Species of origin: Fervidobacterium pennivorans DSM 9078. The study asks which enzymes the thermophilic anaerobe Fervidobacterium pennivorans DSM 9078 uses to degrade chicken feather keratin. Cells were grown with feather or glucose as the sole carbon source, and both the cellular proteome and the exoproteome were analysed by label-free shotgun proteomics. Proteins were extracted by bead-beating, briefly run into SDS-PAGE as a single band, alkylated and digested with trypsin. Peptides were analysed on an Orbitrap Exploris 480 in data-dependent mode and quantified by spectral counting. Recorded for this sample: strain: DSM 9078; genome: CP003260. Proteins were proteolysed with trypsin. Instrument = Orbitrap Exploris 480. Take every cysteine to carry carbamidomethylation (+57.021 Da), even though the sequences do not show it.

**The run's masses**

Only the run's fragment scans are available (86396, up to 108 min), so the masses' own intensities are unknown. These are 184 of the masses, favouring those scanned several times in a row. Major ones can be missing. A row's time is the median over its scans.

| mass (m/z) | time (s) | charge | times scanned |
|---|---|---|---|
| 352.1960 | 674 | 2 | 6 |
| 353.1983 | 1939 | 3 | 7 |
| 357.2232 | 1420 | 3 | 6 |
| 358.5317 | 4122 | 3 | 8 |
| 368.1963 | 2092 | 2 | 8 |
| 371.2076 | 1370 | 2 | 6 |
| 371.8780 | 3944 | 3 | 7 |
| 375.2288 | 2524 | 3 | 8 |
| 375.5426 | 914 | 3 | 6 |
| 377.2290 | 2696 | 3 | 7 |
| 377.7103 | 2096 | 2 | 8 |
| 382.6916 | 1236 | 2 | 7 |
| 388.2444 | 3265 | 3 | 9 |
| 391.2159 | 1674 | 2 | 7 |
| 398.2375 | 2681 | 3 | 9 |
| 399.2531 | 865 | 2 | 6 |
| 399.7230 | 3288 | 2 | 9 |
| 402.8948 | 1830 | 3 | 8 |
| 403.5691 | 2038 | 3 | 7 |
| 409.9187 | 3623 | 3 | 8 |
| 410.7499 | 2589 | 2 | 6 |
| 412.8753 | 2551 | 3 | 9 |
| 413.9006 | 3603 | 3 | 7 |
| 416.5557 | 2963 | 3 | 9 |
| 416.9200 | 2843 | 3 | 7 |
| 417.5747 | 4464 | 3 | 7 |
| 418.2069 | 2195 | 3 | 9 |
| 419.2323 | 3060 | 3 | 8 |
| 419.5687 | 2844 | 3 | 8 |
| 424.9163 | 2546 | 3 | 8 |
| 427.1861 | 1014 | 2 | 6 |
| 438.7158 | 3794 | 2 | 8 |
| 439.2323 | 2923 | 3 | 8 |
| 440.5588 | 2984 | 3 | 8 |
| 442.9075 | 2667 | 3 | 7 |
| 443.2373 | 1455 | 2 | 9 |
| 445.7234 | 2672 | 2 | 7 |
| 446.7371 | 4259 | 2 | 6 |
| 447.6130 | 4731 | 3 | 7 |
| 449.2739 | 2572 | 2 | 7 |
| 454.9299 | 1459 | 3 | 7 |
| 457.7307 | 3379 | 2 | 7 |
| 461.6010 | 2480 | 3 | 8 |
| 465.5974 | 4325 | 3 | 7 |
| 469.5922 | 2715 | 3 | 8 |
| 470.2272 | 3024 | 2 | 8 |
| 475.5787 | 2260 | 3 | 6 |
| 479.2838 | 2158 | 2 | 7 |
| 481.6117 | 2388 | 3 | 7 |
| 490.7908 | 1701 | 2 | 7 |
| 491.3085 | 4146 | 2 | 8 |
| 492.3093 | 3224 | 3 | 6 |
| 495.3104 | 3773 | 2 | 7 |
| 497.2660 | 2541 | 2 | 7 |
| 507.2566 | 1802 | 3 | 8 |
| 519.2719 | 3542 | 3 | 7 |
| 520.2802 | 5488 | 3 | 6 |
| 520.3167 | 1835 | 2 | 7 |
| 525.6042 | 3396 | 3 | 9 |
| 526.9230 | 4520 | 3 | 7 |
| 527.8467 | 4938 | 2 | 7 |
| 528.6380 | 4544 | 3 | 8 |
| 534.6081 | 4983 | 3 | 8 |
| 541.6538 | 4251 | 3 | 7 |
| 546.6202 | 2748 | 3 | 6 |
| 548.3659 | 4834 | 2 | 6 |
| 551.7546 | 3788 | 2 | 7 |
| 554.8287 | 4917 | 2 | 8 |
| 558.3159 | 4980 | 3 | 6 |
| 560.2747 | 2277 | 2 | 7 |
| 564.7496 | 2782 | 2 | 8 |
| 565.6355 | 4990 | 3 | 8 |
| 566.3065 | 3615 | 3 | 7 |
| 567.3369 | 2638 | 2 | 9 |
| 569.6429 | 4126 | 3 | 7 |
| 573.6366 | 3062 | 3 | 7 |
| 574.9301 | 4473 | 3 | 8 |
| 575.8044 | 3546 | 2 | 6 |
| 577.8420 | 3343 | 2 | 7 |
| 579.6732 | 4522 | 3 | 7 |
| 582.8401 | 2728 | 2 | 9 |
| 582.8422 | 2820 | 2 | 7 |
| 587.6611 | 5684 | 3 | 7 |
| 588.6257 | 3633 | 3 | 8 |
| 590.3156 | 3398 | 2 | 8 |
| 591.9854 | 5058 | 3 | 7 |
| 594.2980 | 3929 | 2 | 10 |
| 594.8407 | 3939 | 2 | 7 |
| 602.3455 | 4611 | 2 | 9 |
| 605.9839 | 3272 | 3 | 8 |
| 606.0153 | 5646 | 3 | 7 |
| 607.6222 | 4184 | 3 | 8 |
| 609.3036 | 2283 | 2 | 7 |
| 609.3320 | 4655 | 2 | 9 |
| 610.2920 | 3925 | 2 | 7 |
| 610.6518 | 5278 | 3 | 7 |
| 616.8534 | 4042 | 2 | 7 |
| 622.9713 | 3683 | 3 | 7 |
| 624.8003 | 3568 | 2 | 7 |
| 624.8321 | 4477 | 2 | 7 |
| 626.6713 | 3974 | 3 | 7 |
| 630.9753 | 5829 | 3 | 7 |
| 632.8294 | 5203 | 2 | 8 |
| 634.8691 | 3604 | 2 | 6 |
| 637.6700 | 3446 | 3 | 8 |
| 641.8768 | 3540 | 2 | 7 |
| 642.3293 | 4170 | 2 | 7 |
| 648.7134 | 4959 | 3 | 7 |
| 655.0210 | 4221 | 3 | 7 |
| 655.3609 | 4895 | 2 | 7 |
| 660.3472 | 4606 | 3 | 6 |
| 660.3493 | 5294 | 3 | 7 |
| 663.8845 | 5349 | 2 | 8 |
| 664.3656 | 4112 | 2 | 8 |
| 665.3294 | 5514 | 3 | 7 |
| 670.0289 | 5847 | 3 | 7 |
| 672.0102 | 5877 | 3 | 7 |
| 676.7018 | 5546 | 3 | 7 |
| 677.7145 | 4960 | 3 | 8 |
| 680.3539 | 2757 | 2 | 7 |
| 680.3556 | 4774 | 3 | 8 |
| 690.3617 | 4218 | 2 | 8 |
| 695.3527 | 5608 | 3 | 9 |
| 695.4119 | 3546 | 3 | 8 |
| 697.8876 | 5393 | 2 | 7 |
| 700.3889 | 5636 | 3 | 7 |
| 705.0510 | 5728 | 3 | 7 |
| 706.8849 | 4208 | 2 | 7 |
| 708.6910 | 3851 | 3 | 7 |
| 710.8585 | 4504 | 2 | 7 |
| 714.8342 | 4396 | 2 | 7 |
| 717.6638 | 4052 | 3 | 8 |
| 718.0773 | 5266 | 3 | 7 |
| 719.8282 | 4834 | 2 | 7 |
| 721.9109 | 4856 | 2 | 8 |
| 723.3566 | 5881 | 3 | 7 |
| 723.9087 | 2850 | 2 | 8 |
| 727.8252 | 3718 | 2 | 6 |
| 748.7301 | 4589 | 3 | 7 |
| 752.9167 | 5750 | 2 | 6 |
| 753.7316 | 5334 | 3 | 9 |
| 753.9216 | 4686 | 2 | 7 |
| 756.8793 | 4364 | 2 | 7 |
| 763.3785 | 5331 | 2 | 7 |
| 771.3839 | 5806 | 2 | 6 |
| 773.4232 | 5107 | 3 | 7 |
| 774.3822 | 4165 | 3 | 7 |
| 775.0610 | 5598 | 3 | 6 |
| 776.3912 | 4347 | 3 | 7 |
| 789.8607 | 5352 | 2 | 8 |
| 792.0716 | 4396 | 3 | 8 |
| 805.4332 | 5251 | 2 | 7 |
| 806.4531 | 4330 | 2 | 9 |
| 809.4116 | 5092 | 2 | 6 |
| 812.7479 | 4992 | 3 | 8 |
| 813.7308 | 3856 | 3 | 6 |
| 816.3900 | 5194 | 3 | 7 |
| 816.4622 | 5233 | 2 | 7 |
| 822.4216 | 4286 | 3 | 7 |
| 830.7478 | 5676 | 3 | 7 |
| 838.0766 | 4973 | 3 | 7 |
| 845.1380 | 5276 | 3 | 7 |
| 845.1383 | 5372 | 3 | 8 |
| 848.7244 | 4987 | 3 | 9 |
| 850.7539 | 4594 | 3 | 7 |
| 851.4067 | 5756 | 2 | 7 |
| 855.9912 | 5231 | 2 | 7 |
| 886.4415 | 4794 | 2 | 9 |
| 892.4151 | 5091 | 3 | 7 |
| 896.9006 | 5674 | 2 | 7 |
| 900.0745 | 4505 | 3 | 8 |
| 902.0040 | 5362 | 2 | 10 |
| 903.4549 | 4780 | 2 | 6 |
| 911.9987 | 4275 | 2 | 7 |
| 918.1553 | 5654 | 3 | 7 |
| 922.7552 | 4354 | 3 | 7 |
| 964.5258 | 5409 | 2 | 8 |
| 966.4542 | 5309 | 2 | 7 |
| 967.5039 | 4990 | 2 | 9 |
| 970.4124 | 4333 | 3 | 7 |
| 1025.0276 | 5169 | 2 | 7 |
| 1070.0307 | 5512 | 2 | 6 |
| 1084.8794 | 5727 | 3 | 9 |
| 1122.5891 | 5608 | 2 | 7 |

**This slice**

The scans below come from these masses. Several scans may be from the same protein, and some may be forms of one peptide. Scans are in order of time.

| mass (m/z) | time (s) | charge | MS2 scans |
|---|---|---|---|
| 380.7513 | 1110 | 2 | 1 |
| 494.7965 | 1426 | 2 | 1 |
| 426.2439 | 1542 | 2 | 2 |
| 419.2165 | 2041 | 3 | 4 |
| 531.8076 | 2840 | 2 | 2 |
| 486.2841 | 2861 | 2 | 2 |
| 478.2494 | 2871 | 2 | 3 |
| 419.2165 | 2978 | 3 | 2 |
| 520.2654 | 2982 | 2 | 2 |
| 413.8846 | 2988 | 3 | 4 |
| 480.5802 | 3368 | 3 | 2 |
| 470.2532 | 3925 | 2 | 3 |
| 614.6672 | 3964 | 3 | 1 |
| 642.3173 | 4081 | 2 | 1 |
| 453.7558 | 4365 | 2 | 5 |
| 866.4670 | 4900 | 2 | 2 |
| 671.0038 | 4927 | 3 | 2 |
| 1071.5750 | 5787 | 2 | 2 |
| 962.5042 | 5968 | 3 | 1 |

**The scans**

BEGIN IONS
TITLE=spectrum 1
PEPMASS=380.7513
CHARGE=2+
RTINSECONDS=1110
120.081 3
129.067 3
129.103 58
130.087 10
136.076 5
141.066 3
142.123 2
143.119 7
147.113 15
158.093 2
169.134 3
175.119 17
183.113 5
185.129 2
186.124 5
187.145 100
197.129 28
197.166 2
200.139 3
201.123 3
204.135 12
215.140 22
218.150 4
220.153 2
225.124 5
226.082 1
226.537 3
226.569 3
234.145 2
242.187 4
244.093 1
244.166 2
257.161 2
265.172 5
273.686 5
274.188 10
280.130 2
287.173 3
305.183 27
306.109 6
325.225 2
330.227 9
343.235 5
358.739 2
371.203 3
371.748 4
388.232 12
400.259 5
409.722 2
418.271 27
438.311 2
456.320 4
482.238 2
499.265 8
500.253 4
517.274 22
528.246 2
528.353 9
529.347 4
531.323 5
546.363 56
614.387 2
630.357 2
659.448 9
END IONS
Possible sequences:
#1 TLKLTGK 95%
What each peak is:
y1-H2O: 129.103
y1-NH3: 130.087
y1: 147.113
y2-H2O: 186.124
a2: 187.145
b2-H2O: 197.129
y4-NH3++: 201.123
y2: 204.135
b2: 215.140
int LK: 242.187
y5-NH3++: 265.172
y5++: 273.686
y3-H2O: 287.173
y3: 305.183
b3-H2O: 325.225
y6++: 330.227
b3: 343.235
precursor-H2O++: 371.748
y4-H2O: 400.259
y4: 418.271
b4-H2O: 438.311
b4: 456.320
y5-H2O: 528.353
y5: 546.363
b6: 614.387
y6: 659.448

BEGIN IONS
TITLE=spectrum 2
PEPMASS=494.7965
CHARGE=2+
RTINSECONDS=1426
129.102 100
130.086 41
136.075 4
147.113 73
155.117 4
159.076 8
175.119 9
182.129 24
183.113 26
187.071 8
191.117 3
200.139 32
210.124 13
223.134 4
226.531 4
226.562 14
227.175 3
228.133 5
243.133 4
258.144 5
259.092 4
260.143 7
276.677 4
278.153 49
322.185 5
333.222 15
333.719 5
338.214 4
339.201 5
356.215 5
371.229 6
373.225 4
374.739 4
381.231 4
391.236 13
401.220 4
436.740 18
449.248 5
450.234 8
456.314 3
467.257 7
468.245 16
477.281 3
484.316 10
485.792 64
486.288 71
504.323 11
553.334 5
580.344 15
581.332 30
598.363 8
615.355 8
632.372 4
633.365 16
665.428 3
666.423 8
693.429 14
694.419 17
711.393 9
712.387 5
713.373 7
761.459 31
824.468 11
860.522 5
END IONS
Possible sequences:
#1 QVKEIIMK 99%
What each peak is:
y1-H2O: 129.102
y1-NH3: 130.086
y1: 147.113
a2: 200.139
b2-H2O: 210.124
int II: 227.175
b2: 228.133
int EI: 243.133
int KE: 258.144
y2-H2O: 260.143
y2: 278.153
b3-H2O: 338.214
b3-NH3: 339.201
int EII: 356.215
int KEI: 371.229
y3-H2O: 373.225
y6++: 381.231
y3: 391.236
b4-H2O: 467.257
b4-NH3: 468.245
int KEII: 484.316
precursor-H2O++: 485.792
precursor-NH3++: 486.288
y4: 504.323
b5-H2O: 580.344
b5-NH3: 581.332
b5: 598.363
y5-H2O: 615.355
y5: 633.365
b6-H2O: 693.429
b6-NH3: 694.419
y6: 761.459
b7-H2O: 824.468
y7: 860.522

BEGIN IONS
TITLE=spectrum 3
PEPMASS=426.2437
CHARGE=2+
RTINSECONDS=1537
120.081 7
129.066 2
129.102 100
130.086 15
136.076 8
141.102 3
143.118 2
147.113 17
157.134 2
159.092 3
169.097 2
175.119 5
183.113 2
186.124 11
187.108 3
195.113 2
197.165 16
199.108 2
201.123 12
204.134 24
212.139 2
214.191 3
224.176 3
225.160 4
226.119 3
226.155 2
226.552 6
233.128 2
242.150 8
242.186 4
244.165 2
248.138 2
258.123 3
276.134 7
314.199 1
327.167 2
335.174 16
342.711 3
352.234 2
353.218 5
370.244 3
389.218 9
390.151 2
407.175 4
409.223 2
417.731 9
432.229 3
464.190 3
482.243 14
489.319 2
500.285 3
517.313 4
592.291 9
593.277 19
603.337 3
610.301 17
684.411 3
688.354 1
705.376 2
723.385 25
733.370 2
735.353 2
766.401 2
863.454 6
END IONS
Possible sequences:
#1 KIQFMGK 99%
What each peak is:
imm. F: 120.081
y1-H2O: 129.102
y1-NH3: 130.086
y1: 147.113
y2-H2O: 186.124
y2-NH3: 187.108
y2: 204.134
a2: 214.191
b2-H2O: 224.176
b2-NH3: 225.160
int IQ: 242.150
b2: 242.186
int QF-CO: 248.138
int QF: 276.134
y3: 335.174
b3-H2O: 352.234
b3-NH3: 353.218
b3: 370.244
int IQF: 389.218
int QFM: 407.175
precursor-NH3++: 417.731
y4: 482.243
a4: 489.319
b4-NH3: 500.285
b4: 517.313
y5-NH3: 593.277
y5: 610.301
b6-NH3: 688.354
b6: 705.376
y6: 723.385

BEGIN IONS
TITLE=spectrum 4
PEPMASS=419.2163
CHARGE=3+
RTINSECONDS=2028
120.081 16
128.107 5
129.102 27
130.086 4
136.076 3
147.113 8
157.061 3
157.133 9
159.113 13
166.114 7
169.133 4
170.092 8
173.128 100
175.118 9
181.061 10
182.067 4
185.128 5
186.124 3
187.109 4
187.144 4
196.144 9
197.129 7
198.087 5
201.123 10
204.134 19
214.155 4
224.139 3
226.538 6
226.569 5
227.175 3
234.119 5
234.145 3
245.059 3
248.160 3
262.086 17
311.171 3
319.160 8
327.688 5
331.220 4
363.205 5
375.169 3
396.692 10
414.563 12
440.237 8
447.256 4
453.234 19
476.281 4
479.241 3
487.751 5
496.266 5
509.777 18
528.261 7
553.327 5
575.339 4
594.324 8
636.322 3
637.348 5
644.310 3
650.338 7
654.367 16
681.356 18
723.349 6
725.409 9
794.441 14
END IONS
Possible sequences:
#1 SLNM(+15.99)LSFKDGK 99%
What each peak is:
imm. F: 120.081
y1-H2O: 129.102
y1-NH3: 130.086
y1: 147.113
a2: 173.128
y2-H2O: 186.124
y2-NH3: 187.109
b2: 201.123
y2: 204.134
y3: 319.160
int SFK: 363.205
int LNM(+15.99): 375.169
y4: 447.256
y9-CH4SO++: 496.266
y9++: 528.261
y5: 594.324
b6-H2O: 644.310
y6: 681.356
y7: 794.441

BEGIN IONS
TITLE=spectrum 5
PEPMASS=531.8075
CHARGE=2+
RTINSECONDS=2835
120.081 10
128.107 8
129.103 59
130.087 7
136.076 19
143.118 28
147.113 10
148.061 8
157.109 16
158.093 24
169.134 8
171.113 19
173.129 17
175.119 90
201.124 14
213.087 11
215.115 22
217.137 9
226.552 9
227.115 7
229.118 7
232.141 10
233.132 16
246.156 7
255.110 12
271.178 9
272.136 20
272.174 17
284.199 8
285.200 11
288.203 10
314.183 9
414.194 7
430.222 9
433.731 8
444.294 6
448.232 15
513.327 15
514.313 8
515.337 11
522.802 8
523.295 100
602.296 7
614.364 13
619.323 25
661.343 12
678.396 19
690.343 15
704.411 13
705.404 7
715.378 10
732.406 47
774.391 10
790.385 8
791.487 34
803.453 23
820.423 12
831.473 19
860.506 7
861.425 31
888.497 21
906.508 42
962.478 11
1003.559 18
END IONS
Possible sequences:
#1 RDLYALVGR 99%
What each peak is:
imm. Y: 136.076
y1-H2O: 157.109
y1-NH3: 158.093
y1: 175.119
int DL-CO: 201.124
y2-NH3: 215.115
int DL: 229.118
y2: 232.141
b2-NH3: 255.110
b2: 272.136
int ALV: 284.199
y3-NH3: 314.183
y4: 444.294
y5: 515.337
precursor-H2O++: 522.802
precursor-NH3++: 523.295
b5-NH3: 602.296
b5: 619.323
y6: 678.396
a6: 704.411
b6-NH3: 715.378
b6: 732.406
y7: 791.487
b7: 831.473
a8: 860.506
b8: 888.497
y8: 906.508

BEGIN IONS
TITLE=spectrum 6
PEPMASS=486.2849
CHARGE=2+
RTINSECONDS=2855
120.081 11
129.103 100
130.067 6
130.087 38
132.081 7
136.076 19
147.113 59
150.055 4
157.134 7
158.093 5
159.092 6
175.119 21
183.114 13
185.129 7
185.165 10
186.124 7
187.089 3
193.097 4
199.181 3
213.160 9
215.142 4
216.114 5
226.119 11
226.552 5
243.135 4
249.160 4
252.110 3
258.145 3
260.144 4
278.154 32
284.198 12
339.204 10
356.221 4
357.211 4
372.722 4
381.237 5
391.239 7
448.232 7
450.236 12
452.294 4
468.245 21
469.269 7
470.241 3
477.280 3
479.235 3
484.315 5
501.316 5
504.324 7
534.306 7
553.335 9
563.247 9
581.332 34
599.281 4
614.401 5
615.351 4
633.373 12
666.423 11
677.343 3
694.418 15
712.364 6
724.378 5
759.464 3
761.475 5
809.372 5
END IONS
Against scan 2, the neutral mass is about 17.02 Da lighter. Shared peaks include that scan's y1, y2, y3, y4, y5 and y6++. Moved by the same mass: scan 2's b5 to 581.332.
Possible sequences:
#1 (-17.03)-QVKEIIMK 99%
What each peak is:
y1-H2O: 129.103
y1-NH3: 130.087
y1: 147.113
a2: 183.114
b2-H2O: 193.097
int EI-CO: 215.142
int EI: 243.135
int KE: 258.145
y2-H2O: 260.144
y2: 278.154
b3: 339.204
int EII: 356.221
y6-NH3++: 372.722
y6++: 381.237
y3: 391.239
b4-H2O: 450.236
b4: 468.245
precursor-H2O++: 477.280
int KEII: 484.315
y4: 504.324
a5: 553.335
b5: 581.332
y5-H2O: 615.351
y5: 633.373
a6: 666.423
b6: 694.418

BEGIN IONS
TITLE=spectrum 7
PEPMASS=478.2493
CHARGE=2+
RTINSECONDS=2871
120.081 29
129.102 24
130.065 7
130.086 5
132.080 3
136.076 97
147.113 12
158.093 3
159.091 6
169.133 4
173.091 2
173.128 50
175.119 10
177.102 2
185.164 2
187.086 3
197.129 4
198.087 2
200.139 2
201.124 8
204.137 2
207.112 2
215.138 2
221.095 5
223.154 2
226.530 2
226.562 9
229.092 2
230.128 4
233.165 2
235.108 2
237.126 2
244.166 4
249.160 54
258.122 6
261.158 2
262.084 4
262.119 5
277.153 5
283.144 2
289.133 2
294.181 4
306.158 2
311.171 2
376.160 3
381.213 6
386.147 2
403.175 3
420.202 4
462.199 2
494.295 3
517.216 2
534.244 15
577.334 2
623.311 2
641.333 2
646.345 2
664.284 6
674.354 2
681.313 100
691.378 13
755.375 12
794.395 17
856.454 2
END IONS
Relative to scan 4, this peptide measures about 300.14 Da lighter. Shared peaks include that scan's b2 and y1. Moved by the same mass: scan 4's y5 to 294.181 (y2 here), y6 to 381.213 (y3 here), y7 to 494.295 (y4 here).
Possible sequences:
#1 SLNM(+15.99)LSFK 99%
What each peak is:
imm. F: 120.081
y1-H2O: 129.102
y1-NH3: 130.086
y1: 147.113
a2: 173.128
b2: 201.124
y2-NH3: 277.153
y2: 294.181
y3: 381.213
b4: 462.199
y4: 494.295
y5-CH4SO: 577.334
y5: 641.333
y6-CH4SO: 691.378
y6: 755.375
Looks chimeric with: YIFNNMR (2+), giving y1 175.119, y2 306.158, y3 420.202, y4 534.244, y5 681.313, y6 794.395

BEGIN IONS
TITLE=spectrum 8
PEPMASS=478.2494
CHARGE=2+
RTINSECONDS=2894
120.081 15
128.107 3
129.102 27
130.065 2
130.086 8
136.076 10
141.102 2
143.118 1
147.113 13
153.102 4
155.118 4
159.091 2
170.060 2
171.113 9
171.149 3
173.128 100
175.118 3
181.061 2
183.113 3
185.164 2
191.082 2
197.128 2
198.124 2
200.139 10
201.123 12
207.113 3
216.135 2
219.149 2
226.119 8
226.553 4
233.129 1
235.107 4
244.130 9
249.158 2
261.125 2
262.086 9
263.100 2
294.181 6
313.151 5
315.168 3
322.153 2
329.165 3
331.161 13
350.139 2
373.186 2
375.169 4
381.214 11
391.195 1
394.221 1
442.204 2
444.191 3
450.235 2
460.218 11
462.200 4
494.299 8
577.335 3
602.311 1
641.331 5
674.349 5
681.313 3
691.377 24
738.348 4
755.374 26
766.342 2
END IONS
The same precursor as scan 7 and at about the same time. Recurring here: that scan's b2, b4, y1, y2, y3, y4, y5 and y6.
Possible sequences:
#1 SLNM(+15.99)LSFK 99%
What each peak is:
imm. F: 120.081
y1-H2O: 129.102
y1-NH3: 130.086
y1: 147.113
a2: 173.128
b2-H2O: 183.113
b2: 201.123
int SF-CO: 207.113
int SF: 235.107
int M(+15.99)L: 261.125
int NM(+15.99): 262.086
y2: 294.181
b3: 315.168
int LNM(+15.99): 375.169
y3: 381.214
b4-H2O: 444.191
b4: 462.200
y4: 494.299
y5-CH4SO: 577.335
y5: 641.331
y6-CH4SO: 691.377
y6-NH3: 738.348
y6: 755.374

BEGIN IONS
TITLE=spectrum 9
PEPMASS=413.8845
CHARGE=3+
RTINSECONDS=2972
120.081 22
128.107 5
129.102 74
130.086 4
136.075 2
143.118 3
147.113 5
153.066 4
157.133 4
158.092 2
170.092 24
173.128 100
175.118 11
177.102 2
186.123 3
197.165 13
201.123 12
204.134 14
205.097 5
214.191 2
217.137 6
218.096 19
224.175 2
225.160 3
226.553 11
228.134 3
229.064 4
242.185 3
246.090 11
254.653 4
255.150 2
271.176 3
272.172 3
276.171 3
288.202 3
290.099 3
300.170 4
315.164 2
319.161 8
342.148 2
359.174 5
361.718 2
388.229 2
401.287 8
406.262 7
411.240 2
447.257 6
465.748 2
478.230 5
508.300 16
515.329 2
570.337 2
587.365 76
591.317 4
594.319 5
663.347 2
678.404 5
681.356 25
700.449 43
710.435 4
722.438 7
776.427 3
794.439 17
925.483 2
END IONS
Against scan 4, the neutral mass is about 16.00 Da lighter. The peaks in common include that scan's b2, y1, y2, y3, y4, y5, y6 and y7.
Possible sequences:
#1 SLNMLSFKDGK 99%
What each peak is:
imm. F: 120.081
y1-H2O: 129.102
y1-NH3: 130.086
y1: 147.113
a2: 173.128
y2-H2O: 186.123
b2: 201.123
y2: 204.134
b3: 315.164
y3: 319.161
int LNM: 359.174
y4: 447.257
int SFKD: 478.230
y5: 594.319
y6-H2O: 663.347
y6: 681.356
y7-H2O: 776.427
y7: 794.439
y8: 925.483

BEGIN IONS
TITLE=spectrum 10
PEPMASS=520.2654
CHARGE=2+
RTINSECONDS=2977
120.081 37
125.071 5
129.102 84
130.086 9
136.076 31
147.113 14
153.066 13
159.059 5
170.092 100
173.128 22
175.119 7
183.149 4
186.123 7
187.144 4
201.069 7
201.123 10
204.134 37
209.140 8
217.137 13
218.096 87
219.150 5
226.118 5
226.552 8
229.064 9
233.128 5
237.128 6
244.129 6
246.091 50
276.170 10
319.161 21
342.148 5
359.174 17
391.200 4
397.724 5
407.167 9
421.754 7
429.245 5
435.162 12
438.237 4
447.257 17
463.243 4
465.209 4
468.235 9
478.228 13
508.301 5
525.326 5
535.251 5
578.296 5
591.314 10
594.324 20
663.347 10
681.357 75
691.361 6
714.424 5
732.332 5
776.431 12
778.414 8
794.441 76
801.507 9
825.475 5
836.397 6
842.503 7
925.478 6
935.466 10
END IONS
Relative to scan 9, the neutral mass is about 200.12 Da lighter. The peaks in common include scan 9's y1, y2, y3, y4, y5, y6, y7 and y8.
Possible sequences:
#1 NMLSFKDGK 99%
What each peak is:
imm. F: 120.081
y1-H2O: 129.102
y1-NH3: 130.086
y1: 147.113
int LS-CO: 173.128
y2-H2O: 186.123
int LS: 201.123
y2: 204.134
a2: 218.096
b2-NH3: 229.064
int KD: 244.129
b2: 246.091
int FK: 276.170
y3: 319.161
b3-NH3: 342.148
b3: 359.174
int FKD: 391.200
y7++: 397.724
y4-H2O: 429.245
y4: 447.257
y8++: 463.243
int SFKD: 478.228
y5: 594.324
y6-H2O: 663.347
y6: 681.357
y7-H2O: 776.431
y7: 794.441
b7: 836.397
y8: 925.478

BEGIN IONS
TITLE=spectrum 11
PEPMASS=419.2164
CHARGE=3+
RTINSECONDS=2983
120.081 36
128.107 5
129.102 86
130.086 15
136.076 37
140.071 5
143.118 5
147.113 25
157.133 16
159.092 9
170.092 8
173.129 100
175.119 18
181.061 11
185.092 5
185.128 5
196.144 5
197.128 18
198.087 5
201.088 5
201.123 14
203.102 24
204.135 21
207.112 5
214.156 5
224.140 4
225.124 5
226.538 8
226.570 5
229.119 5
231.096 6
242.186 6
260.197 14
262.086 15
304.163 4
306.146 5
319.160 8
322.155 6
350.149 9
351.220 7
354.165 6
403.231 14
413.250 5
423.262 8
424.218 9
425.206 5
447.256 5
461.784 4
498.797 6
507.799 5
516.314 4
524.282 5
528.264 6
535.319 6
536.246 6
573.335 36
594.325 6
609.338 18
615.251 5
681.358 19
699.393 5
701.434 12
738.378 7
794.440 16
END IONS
Same precursor as scan 4, but 16 min later. Shared peaks include scan 4's y1, y2, y3, y4, y5, y6, y7 and y9++.
Possible sequences:
#1 SLNM(+15.99)LSFKDGK 99%
What each peak is:
imm. F: 120.081
y1-H2O: 129.102
y1-NH3: 130.086
y1: 147.113
a2: 173.129
b2: 201.123
y2: 204.135
y3: 319.160
y4: 447.256
y9++: 528.264
y5: 594.325
y6: 681.358
y7: 794.440

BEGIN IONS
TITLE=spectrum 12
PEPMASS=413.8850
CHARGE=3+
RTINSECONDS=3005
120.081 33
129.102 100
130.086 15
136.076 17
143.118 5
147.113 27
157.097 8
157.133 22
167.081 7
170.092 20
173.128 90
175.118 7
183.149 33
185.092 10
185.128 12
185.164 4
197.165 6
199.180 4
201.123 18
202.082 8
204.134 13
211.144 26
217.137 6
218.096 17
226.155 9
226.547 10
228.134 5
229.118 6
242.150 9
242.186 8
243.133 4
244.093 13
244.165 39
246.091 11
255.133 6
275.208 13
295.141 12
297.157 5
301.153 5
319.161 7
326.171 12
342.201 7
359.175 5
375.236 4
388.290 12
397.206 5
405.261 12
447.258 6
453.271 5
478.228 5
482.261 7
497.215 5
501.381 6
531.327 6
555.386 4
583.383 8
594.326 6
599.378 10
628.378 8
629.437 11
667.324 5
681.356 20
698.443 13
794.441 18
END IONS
The same precursor as scan 9. Recurring here: scan 9's b2, y1, y2, y3, y4, y5, y6 and y7.
Possible sequences:
#1 SLNMLSFKDGK 99%
What each peak is:
imm. F: 120.081
y1-H2O: 129.102
y1-NH3: 130.086
y1: 147.113
a2: 173.128
b2: 201.123
y2: 204.134
b3-H2O: 297.157
y3-H2O: 301.153
y3: 319.161
int LNM: 359.175
y4: 447.258
int SFKD: 478.228
y5: 594.326
y6: 681.356
y7: 794.441

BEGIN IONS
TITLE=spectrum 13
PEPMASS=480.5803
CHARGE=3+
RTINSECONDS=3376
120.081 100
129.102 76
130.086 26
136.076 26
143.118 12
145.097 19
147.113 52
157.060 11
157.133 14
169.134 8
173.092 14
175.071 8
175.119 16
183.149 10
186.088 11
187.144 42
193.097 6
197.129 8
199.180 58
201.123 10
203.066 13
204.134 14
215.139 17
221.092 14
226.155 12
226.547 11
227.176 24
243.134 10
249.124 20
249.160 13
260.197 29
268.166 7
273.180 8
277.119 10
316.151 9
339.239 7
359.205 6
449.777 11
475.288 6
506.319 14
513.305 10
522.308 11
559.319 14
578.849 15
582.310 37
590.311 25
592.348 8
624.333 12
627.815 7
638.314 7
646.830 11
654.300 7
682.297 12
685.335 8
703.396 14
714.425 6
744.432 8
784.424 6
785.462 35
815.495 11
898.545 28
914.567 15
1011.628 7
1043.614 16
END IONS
Possible sequences:
#1 FEGFIEGDITRR 75%
What each peak is:
imm. F: 120.081
y1: 175.119
a2: 249.124
y4++: 273.180
b2: 277.119
y6++: 359.205
y10++: 582.310
y11-NH3++: 638.314
y11++: 646.830

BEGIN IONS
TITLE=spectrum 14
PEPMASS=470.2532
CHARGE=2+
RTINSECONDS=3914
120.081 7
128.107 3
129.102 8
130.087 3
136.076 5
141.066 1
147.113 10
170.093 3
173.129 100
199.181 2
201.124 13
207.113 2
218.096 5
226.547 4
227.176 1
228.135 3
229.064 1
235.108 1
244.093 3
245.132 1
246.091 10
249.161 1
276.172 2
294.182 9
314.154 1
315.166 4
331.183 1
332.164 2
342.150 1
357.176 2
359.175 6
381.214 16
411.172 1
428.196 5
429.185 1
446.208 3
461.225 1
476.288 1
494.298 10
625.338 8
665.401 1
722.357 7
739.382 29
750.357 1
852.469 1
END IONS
Compared with scan 7, the neutral mass is about 15.99 Da lighter. The peaks in common include scan 7's b2, y1, y2, y3 and y4. Moved by the same mass: that scan's b4 to 446.208, y5 to 625.338, y6 to 739.382.
Possible sequences:
#1 SLNMLSFK 99%
What each peak is:
imm. F: 120.081
y1-H2O: 129.102
y1-NH3: 130.087
y1: 147.113
a2: 173.129
b2: 201.124
int SF-CO: 207.113
int NM-CO: 218.096
int LN: 228.135
int SF: 235.108
int ML: 245.132
int NM: 246.091
y2-H2O: 276.172
y2: 294.182
int MLS-H2O: 314.154
b3: 315.166
int MLS: 332.164
int LNM: 359.175
y3: 381.214
b4-H2O: 428.196
b4-NH3: 429.185
b4: 446.208
y4-H2O: 476.288
y4: 494.298
y5: 625.338
y6-NH3: 722.357
y6: 739.382
y7: 852.469

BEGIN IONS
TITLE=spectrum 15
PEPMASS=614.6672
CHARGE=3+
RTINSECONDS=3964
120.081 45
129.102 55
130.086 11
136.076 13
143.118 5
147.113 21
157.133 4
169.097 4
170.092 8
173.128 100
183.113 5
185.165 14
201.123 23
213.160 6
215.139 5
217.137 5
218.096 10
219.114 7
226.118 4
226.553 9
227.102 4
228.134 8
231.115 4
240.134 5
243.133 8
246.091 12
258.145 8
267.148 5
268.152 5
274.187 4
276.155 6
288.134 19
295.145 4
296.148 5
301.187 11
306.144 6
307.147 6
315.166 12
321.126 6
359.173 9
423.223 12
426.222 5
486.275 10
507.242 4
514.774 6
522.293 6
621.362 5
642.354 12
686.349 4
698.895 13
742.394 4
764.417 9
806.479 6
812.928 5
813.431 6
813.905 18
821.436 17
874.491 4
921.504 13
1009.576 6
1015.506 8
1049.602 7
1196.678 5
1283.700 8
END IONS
Compared with scan 12, the neutral mass is about 602.35 Da heavier. Shared peaks include that scan's b2 and y1. Moved by the same mass: that scan's y2 to 806.479 (y7 here), y4 to 1049.602 (y9 here), y5 to 1196.678 (y10 here), y6 to 1283.700 (y11 here).
Possible sequences:
#1 SLNMLSFKDGKVVFEK 99%
What each peak is:
imm. F: 120.081
y1-H2O: 129.102
y1-NH3: 130.086
y1: 147.113
a2: 173.128
b2-H2O: 183.113
b2: 201.123
int NM-CO: 218.096
int LN: 228.134
int NM: 246.091
y2-H2O: 258.145
y2: 276.155
b3: 315.166
int LNM: 359.173
y3: 423.223
y4: 522.293
y5: 621.362
y11++: 642.354
y12++: 698.895
y13++: 764.417
y7: 806.479
y14-NH3++: 812.928
y14-NH3++ isotope: 813.431
y14++: 821.436
y9: 1049.602
y10: 1196.678
y11: 1283.700

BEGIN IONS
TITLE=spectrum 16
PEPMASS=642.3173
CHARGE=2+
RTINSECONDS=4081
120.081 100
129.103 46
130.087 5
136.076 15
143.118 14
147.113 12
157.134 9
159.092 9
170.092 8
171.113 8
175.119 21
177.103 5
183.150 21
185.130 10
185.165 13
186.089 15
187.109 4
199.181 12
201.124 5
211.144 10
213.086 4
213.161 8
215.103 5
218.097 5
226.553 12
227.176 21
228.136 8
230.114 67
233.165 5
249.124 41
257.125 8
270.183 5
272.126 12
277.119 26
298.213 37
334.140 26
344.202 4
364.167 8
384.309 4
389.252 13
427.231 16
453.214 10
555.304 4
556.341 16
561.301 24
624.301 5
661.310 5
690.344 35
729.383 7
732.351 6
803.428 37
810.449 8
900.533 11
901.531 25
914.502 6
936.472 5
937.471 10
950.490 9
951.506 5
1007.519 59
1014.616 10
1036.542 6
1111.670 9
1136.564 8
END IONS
Possible sequences:
#1 FEGFIEGDITR 99%
What each peak is:
imm. F: 120.081
y1: 175.119
a2: 249.124
b2: 277.119
b3: 334.140
y3: 389.252
y5: 561.301
y6: 690.344
y7: 803.428
y8: 950.490
y9: 1007.519
y10: 1136.564

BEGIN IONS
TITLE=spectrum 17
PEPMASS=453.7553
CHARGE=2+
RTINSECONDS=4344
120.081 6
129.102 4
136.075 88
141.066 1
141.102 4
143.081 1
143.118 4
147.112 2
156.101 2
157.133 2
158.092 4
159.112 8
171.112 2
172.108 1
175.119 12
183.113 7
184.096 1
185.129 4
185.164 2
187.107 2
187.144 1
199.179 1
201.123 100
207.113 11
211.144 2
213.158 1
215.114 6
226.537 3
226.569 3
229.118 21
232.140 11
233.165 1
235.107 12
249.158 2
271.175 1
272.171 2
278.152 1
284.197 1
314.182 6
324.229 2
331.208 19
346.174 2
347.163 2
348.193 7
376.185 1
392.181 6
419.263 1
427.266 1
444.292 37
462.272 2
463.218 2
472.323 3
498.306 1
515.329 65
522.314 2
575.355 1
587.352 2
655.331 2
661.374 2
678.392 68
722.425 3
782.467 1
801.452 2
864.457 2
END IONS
Against scan 5, this peptide measures about 156.10 Da lighter. The peaks in common include that scan's y1, y2, y4, y5 and y6. Shifted by that mass: scan 5's b5 to 463.218 (b4 here).
Possible sequences:
#1 DLYALVGR 99%
What each peak is:
imm. Y: 136.075
int AL-CO: 157.133
y1-NH3: 158.092
y1: 175.119
int AL: 185.129
int LV-CO: 185.164
a2: 201.123
int YA-CO: 207.113
int LV: 213.158
y2-NH3: 215.114
b2: 229.118
y2: 232.140
int YA: 235.107
int ALV: 284.197
y3-NH3: 314.182
y3: 331.208
int LYA: 348.193
b3: 392.181
y4-NH3: 427.266
y4: 444.292
b4: 463.218
y5-NH3: 498.306
y5: 515.329
y6: 678.392

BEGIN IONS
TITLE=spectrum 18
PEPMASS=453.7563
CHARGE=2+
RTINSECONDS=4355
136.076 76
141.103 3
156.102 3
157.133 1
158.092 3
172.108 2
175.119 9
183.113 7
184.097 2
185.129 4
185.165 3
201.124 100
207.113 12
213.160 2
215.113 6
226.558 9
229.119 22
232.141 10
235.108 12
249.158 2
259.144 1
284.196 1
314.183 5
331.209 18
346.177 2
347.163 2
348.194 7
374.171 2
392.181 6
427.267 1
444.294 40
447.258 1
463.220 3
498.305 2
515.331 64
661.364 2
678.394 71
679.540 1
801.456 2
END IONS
The same precursor as scan 17 and at about the same time. Shared peaks include scan 17's b3, b4, y1, y2, y3, y4, y5 and y6.
Possible sequences:
#1 DLYALVGR 99%
What each peak is:
imm. Y: 136.076
int AL-CO: 157.133
y1-NH3: 158.092
y1: 175.119
int AL: 185.129
int LV-CO: 185.165
a2: 201.124
int YA-CO: 207.113
int LV: 213.160
y2-NH3: 215.113
b2: 229.119
y2: 232.141
int YA: 235.108
int ALV: 284.196
y3-NH3: 314.183
y3: 331.209
int LYA: 348.194
b3-H2O: 374.171
b3: 392.181
y4-NH3: 427.267
y4: 444.294
int YALV: 447.258
b4: 463.220
y5-NH3: 498.305
y5: 515.331
y6-NH3: 661.364
y6: 678.394

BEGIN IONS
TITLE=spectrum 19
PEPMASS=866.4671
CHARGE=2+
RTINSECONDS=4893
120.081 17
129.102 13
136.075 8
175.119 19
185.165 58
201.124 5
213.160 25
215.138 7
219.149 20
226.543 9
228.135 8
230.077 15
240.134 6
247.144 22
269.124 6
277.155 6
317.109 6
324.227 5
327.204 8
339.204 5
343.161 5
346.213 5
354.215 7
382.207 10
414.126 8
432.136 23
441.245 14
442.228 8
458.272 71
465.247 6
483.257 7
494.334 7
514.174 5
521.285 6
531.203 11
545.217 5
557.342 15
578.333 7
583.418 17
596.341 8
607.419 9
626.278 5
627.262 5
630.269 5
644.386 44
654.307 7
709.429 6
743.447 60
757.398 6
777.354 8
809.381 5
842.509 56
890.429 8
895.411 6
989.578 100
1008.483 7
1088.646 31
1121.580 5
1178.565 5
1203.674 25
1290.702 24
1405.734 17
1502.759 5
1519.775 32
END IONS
Possible sequences:
#1 VINDSDVFVVSVPSVR 99%
What each peak is:
imm. F: 120.081
y1: 175.119
a2: 185.165
b2: 213.160
int IN: 228.135
int ND: 230.077
int NDS: 317.109
b3: 327.204
int IND: 343.161
int NDSD: 432.136
y4-NH3: 441.245
b4: 442.228
y4: 458.272
y5: 557.342
b6-H2O: 626.278
b6-NH3: 627.262
y7: 743.447
y8: 842.509
b8: 890.429
y9: 989.578
y10: 1088.646
y11: 1203.674
y12: 1290.702
y13: 1405.734
y14-NH3: 1502.759
y14: 1519.775
Looks chimeric with: VFVTAM(+15.99)DISPM(+15.99)DHLLMQDAFQR (3+), giving b2 247.144, b3 346.213, y4 521.285, y7 895.411, y9 1121.580

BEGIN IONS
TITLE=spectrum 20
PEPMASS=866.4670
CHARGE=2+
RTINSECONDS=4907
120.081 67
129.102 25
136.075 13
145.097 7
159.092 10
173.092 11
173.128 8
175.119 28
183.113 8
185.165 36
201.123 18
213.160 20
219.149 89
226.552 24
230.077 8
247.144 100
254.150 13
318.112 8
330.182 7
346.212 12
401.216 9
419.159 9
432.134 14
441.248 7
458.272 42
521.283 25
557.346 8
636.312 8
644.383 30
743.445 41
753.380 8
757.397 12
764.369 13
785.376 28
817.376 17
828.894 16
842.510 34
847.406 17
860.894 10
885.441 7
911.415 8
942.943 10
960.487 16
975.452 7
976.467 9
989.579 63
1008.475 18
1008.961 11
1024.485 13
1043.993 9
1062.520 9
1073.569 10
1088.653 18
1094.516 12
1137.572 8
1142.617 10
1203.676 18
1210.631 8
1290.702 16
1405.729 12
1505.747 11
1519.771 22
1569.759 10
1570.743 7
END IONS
The same precursor as scan 19 and at about the same time. Recurring here: that scan's y7, y8, y9, y10, y11, y12, y13 and y14.
Possible sequences:
#1 VINDSDVFVVSVPSVR 99%
What each peak is:
imm. F: 120.081
y1: 175.119
a2: 185.165
b2: 213.160
int NDSD: 432.134
y4-NH3: 441.248
y4: 458.272
y5: 557.346
y6: 644.383
y7: 743.445
y8: 842.510
y9: 989.579
y10: 1088.653
y11: 1203.676
y12: 1290.702
y13: 1405.729
y14: 1519.771
Looks chimeric with: VFVTAM(+15.99)DISPM(+15.99)DHLLMQDAFQR (3+), giving b2 247.144, b3 346.212, y4 521.283, y5 636.312, y6 764.369

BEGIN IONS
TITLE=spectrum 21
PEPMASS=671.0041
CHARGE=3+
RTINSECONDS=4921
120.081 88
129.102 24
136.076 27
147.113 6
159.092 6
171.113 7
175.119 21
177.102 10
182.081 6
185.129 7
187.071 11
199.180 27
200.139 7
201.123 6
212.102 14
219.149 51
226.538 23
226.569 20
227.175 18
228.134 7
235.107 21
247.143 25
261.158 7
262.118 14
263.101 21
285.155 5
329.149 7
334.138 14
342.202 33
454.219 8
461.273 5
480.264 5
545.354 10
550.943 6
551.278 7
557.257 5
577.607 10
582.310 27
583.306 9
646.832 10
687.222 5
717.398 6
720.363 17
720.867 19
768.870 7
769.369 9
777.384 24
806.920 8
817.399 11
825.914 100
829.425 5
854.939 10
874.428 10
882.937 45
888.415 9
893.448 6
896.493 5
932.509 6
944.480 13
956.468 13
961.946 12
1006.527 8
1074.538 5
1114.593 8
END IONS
Possible sequences:
#1 VFNPNFEGFIEGDITRR 99%
What each peak is:
imm. F: 120.081
y1: 175.119
int EG: 187.071
int NP: 212.102
a2: 219.149
b2: 247.143
int FI: 261.158
int FN: 262.118
int FEG: 334.138
y8++: 480.264
y4: 545.354
y14+++: 550.943
y14+++ isotope: 551.278
y10++: 582.310
y11++: 646.832
y6: 717.398
y12++: 720.363
y12++ isotope: 720.867
y13-NH3++: 768.870
y13-NH3++ isotope: 769.369
y13++: 777.384
y14-NH3++: 817.399
y14++: 825.914
y15-NH3++: 874.428
y15++: 882.937
y16++: 956.468

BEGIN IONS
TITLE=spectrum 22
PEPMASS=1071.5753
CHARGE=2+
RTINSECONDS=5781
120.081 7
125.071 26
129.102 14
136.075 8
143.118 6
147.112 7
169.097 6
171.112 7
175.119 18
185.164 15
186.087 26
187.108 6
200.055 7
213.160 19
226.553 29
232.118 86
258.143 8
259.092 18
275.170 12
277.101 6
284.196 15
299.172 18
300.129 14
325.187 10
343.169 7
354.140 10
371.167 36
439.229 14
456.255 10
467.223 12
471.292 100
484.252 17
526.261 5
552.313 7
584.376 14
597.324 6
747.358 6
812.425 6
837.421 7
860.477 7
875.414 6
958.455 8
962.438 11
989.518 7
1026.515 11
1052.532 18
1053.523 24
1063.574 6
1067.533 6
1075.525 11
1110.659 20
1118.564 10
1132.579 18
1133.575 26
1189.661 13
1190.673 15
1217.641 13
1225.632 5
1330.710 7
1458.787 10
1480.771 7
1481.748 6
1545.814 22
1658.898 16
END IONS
Possible sequences:
#1 GQNAIISGAIVEEFEIPVQK 99%
What each peak is:
imm. F: 120.081
y1-H2O: 129.102
y1: 147.112
b2: 186.087
y2-NH3: 258.143
y2: 275.170
int AIV: 284.196
int NAI: 299.172
b3: 300.129
int PVQ: 325.187
a4: 343.169
b4-NH3: 354.140
b4: 371.167
a5: 456.255
b5-NH3: 467.223
y4: 471.292
b5: 484.252
y5: 584.376
b9: 812.425
y9: 1118.564
y10: 1217.641
y13: 1458.787
y14: 1545.814
y15: 1658.898

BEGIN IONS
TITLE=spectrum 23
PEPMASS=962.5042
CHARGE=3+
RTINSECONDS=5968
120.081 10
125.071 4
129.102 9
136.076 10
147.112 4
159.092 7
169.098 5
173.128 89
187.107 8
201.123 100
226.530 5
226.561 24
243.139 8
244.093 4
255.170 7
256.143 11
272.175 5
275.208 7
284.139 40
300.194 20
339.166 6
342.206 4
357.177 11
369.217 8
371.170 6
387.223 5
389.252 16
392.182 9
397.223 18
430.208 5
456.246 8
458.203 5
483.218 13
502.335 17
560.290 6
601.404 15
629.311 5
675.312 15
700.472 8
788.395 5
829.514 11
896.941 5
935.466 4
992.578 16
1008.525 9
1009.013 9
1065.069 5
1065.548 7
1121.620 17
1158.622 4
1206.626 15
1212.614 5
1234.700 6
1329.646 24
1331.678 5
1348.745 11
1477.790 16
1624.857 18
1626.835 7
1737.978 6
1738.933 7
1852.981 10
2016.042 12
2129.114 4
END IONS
Possible sequences:
#1 SLVSSPWIYDLFENLEYEVVINKK 99%
What each peak is:
imm. F: 120.081
y1-H2O: 129.102
imm. Y: 136.076
y1: 147.112
imm. W: 159.092
int VS-H2O: 169.098
a2: 173.128
int VS: 187.107
b2: 201.123
int EN: 244.093
int PW-CO: 256.143
y2: 275.208
int PW: 284.139
b3: 300.194
int ENL-H2O: 339.166
int ENL: 357.177
b4-H2O: 369.217
int SPW: 371.170
b4: 387.223
y3: 389.252
int IYD: 392.182
int PWI: 397.223
b5-H2O: 456.246
int SSPW: 458.203
y4: 502.335
int PWIY: 560.290
y5: 601.404
int PWIYD: 675.312
y6: 700.472
int PWIYDL: 788.395
y7: 829.514
y8: 992.578
y16++: 1008.525
y17++: 1065.069
y9: 1121.620
y19++: 1206.626
y10: 1234.700
y11: 1348.745
y12: 1477.790
y13: 1624.857
y15: 1852.981
y16: 2016.042
y17: 2129.114

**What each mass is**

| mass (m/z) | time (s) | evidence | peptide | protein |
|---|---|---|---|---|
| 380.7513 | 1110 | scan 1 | TLKLTGK | 5'-nucleotidase/2',3'-cyclic phosphodiesterase-like hydrolase (H9UC67) |
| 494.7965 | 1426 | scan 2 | QVKEIIMK | 5'-nucleotidase/2',3'-cyclic phosphodiesterase-like hydrolase (H9UC67) |
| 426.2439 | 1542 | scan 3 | KIQFMGK | 5'-nucleotidase/2',3'-cyclic phosphodiesterase-like hydrolase (H9UC67) |
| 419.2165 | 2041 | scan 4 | SLNM(+15.99)LSFKDGK | 5'-nucleotidase/2',3'-cyclic phosphodiesterase-like hydrolase (H9UC67) |
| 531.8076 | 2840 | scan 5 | RDLYALVGR | 5'-nucleotidase/2',3'-cyclic phosphodiesterase-like hydrolase (H9UC67) |
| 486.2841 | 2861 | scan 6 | (-17.03)-QVKEIIMK | 5'-nucleotidase/2',3'-cyclic phosphodiesterase-like hydrolase (H9UC67) |
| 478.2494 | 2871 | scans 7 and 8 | SLNM(+15.99)LSFK | 5'-nucleotidase/2',3'-cyclic phosphodiesterase-like hydrolase (H9UC67) |
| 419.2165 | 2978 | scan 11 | SLNM(+15.99)LSFKDGK | 5'-nucleotidase/2',3'-cyclic phosphodiesterase-like hydrolase (H9UC67) |
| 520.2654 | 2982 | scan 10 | NMLSFKDGK | 5'-nucleotidase/2',3'-cyclic phosphodiesterase-like hydrolase (H9UC67) |
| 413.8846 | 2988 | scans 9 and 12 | SLNMLSFKDGK | 5'-nucleotidase/2',3'-cyclic phosphodiesterase-like hydrolase (H9UC67) |
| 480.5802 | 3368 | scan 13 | FEGFIEGDITRR (uncertain) | 5'-nucleotidase/2',3'-cyclic phosphodiesterase-like hydrolase (H9UC67), if the peptide is right |
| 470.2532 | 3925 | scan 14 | SLNMLSFK | 5'-nucleotidase/2',3'-cyclic phosphodiesterase-like hydrolase (H9UC67) |
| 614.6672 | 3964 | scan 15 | SLNMLSFKDGKVVFEK | 5'-nucleotidase/2',3'-cyclic phosphodiesterase-like hydrolase (H9UC67) |
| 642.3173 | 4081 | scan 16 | FEGFIEGDITR | 5'-nucleotidase/2',3'-cyclic phosphodiesterase-like hydrolase (H9UC67) |
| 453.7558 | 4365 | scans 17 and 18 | DLYALVGR | 5'-nucleotidase/2',3'-cyclic phosphodiesterase-like hydrolase (H9UC67) |
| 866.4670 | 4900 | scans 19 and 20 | VINDSDVFVVSVPSVR | 5'-nucleotidase/2',3'-cyclic phosphodiesterase-like hydrolase (H9UC67) |
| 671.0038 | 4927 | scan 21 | VFNPNFEGFIEGDITRR | 5'-nucleotidase/2',3'-cyclic phosphodiesterase-like hydrolase (H9UC67) |
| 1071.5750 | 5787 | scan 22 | GQNAIISGAIVEEFEIPVQK | 5'-nucleotidase/2',3'-cyclic phosphodiesterase-like hydrolase (H9UC67) |
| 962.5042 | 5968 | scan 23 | SLVSSPWIYDLFENLEYEVVINKK | 5'-nucleotidase/2',3'-cyclic phosphodiesterase-like hydrolase (H9UC67) |

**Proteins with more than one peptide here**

- Scans 1, 2, 3, 4, 5, 6, 7, 8, 9, 10, 11, 12, 14, 15, 16, 17, 18, 19, 20, 21, 22 and 23: 14 peptides of 5'-nucleotidase/2',3'-cyclic phosphodiesterase-like hydrolase (Ferpe_1001, H9UC67). These scans cover residues 366-390, 396-450, 454-476 and 479-498 of its 599 residues. Scan 13 may belong here too.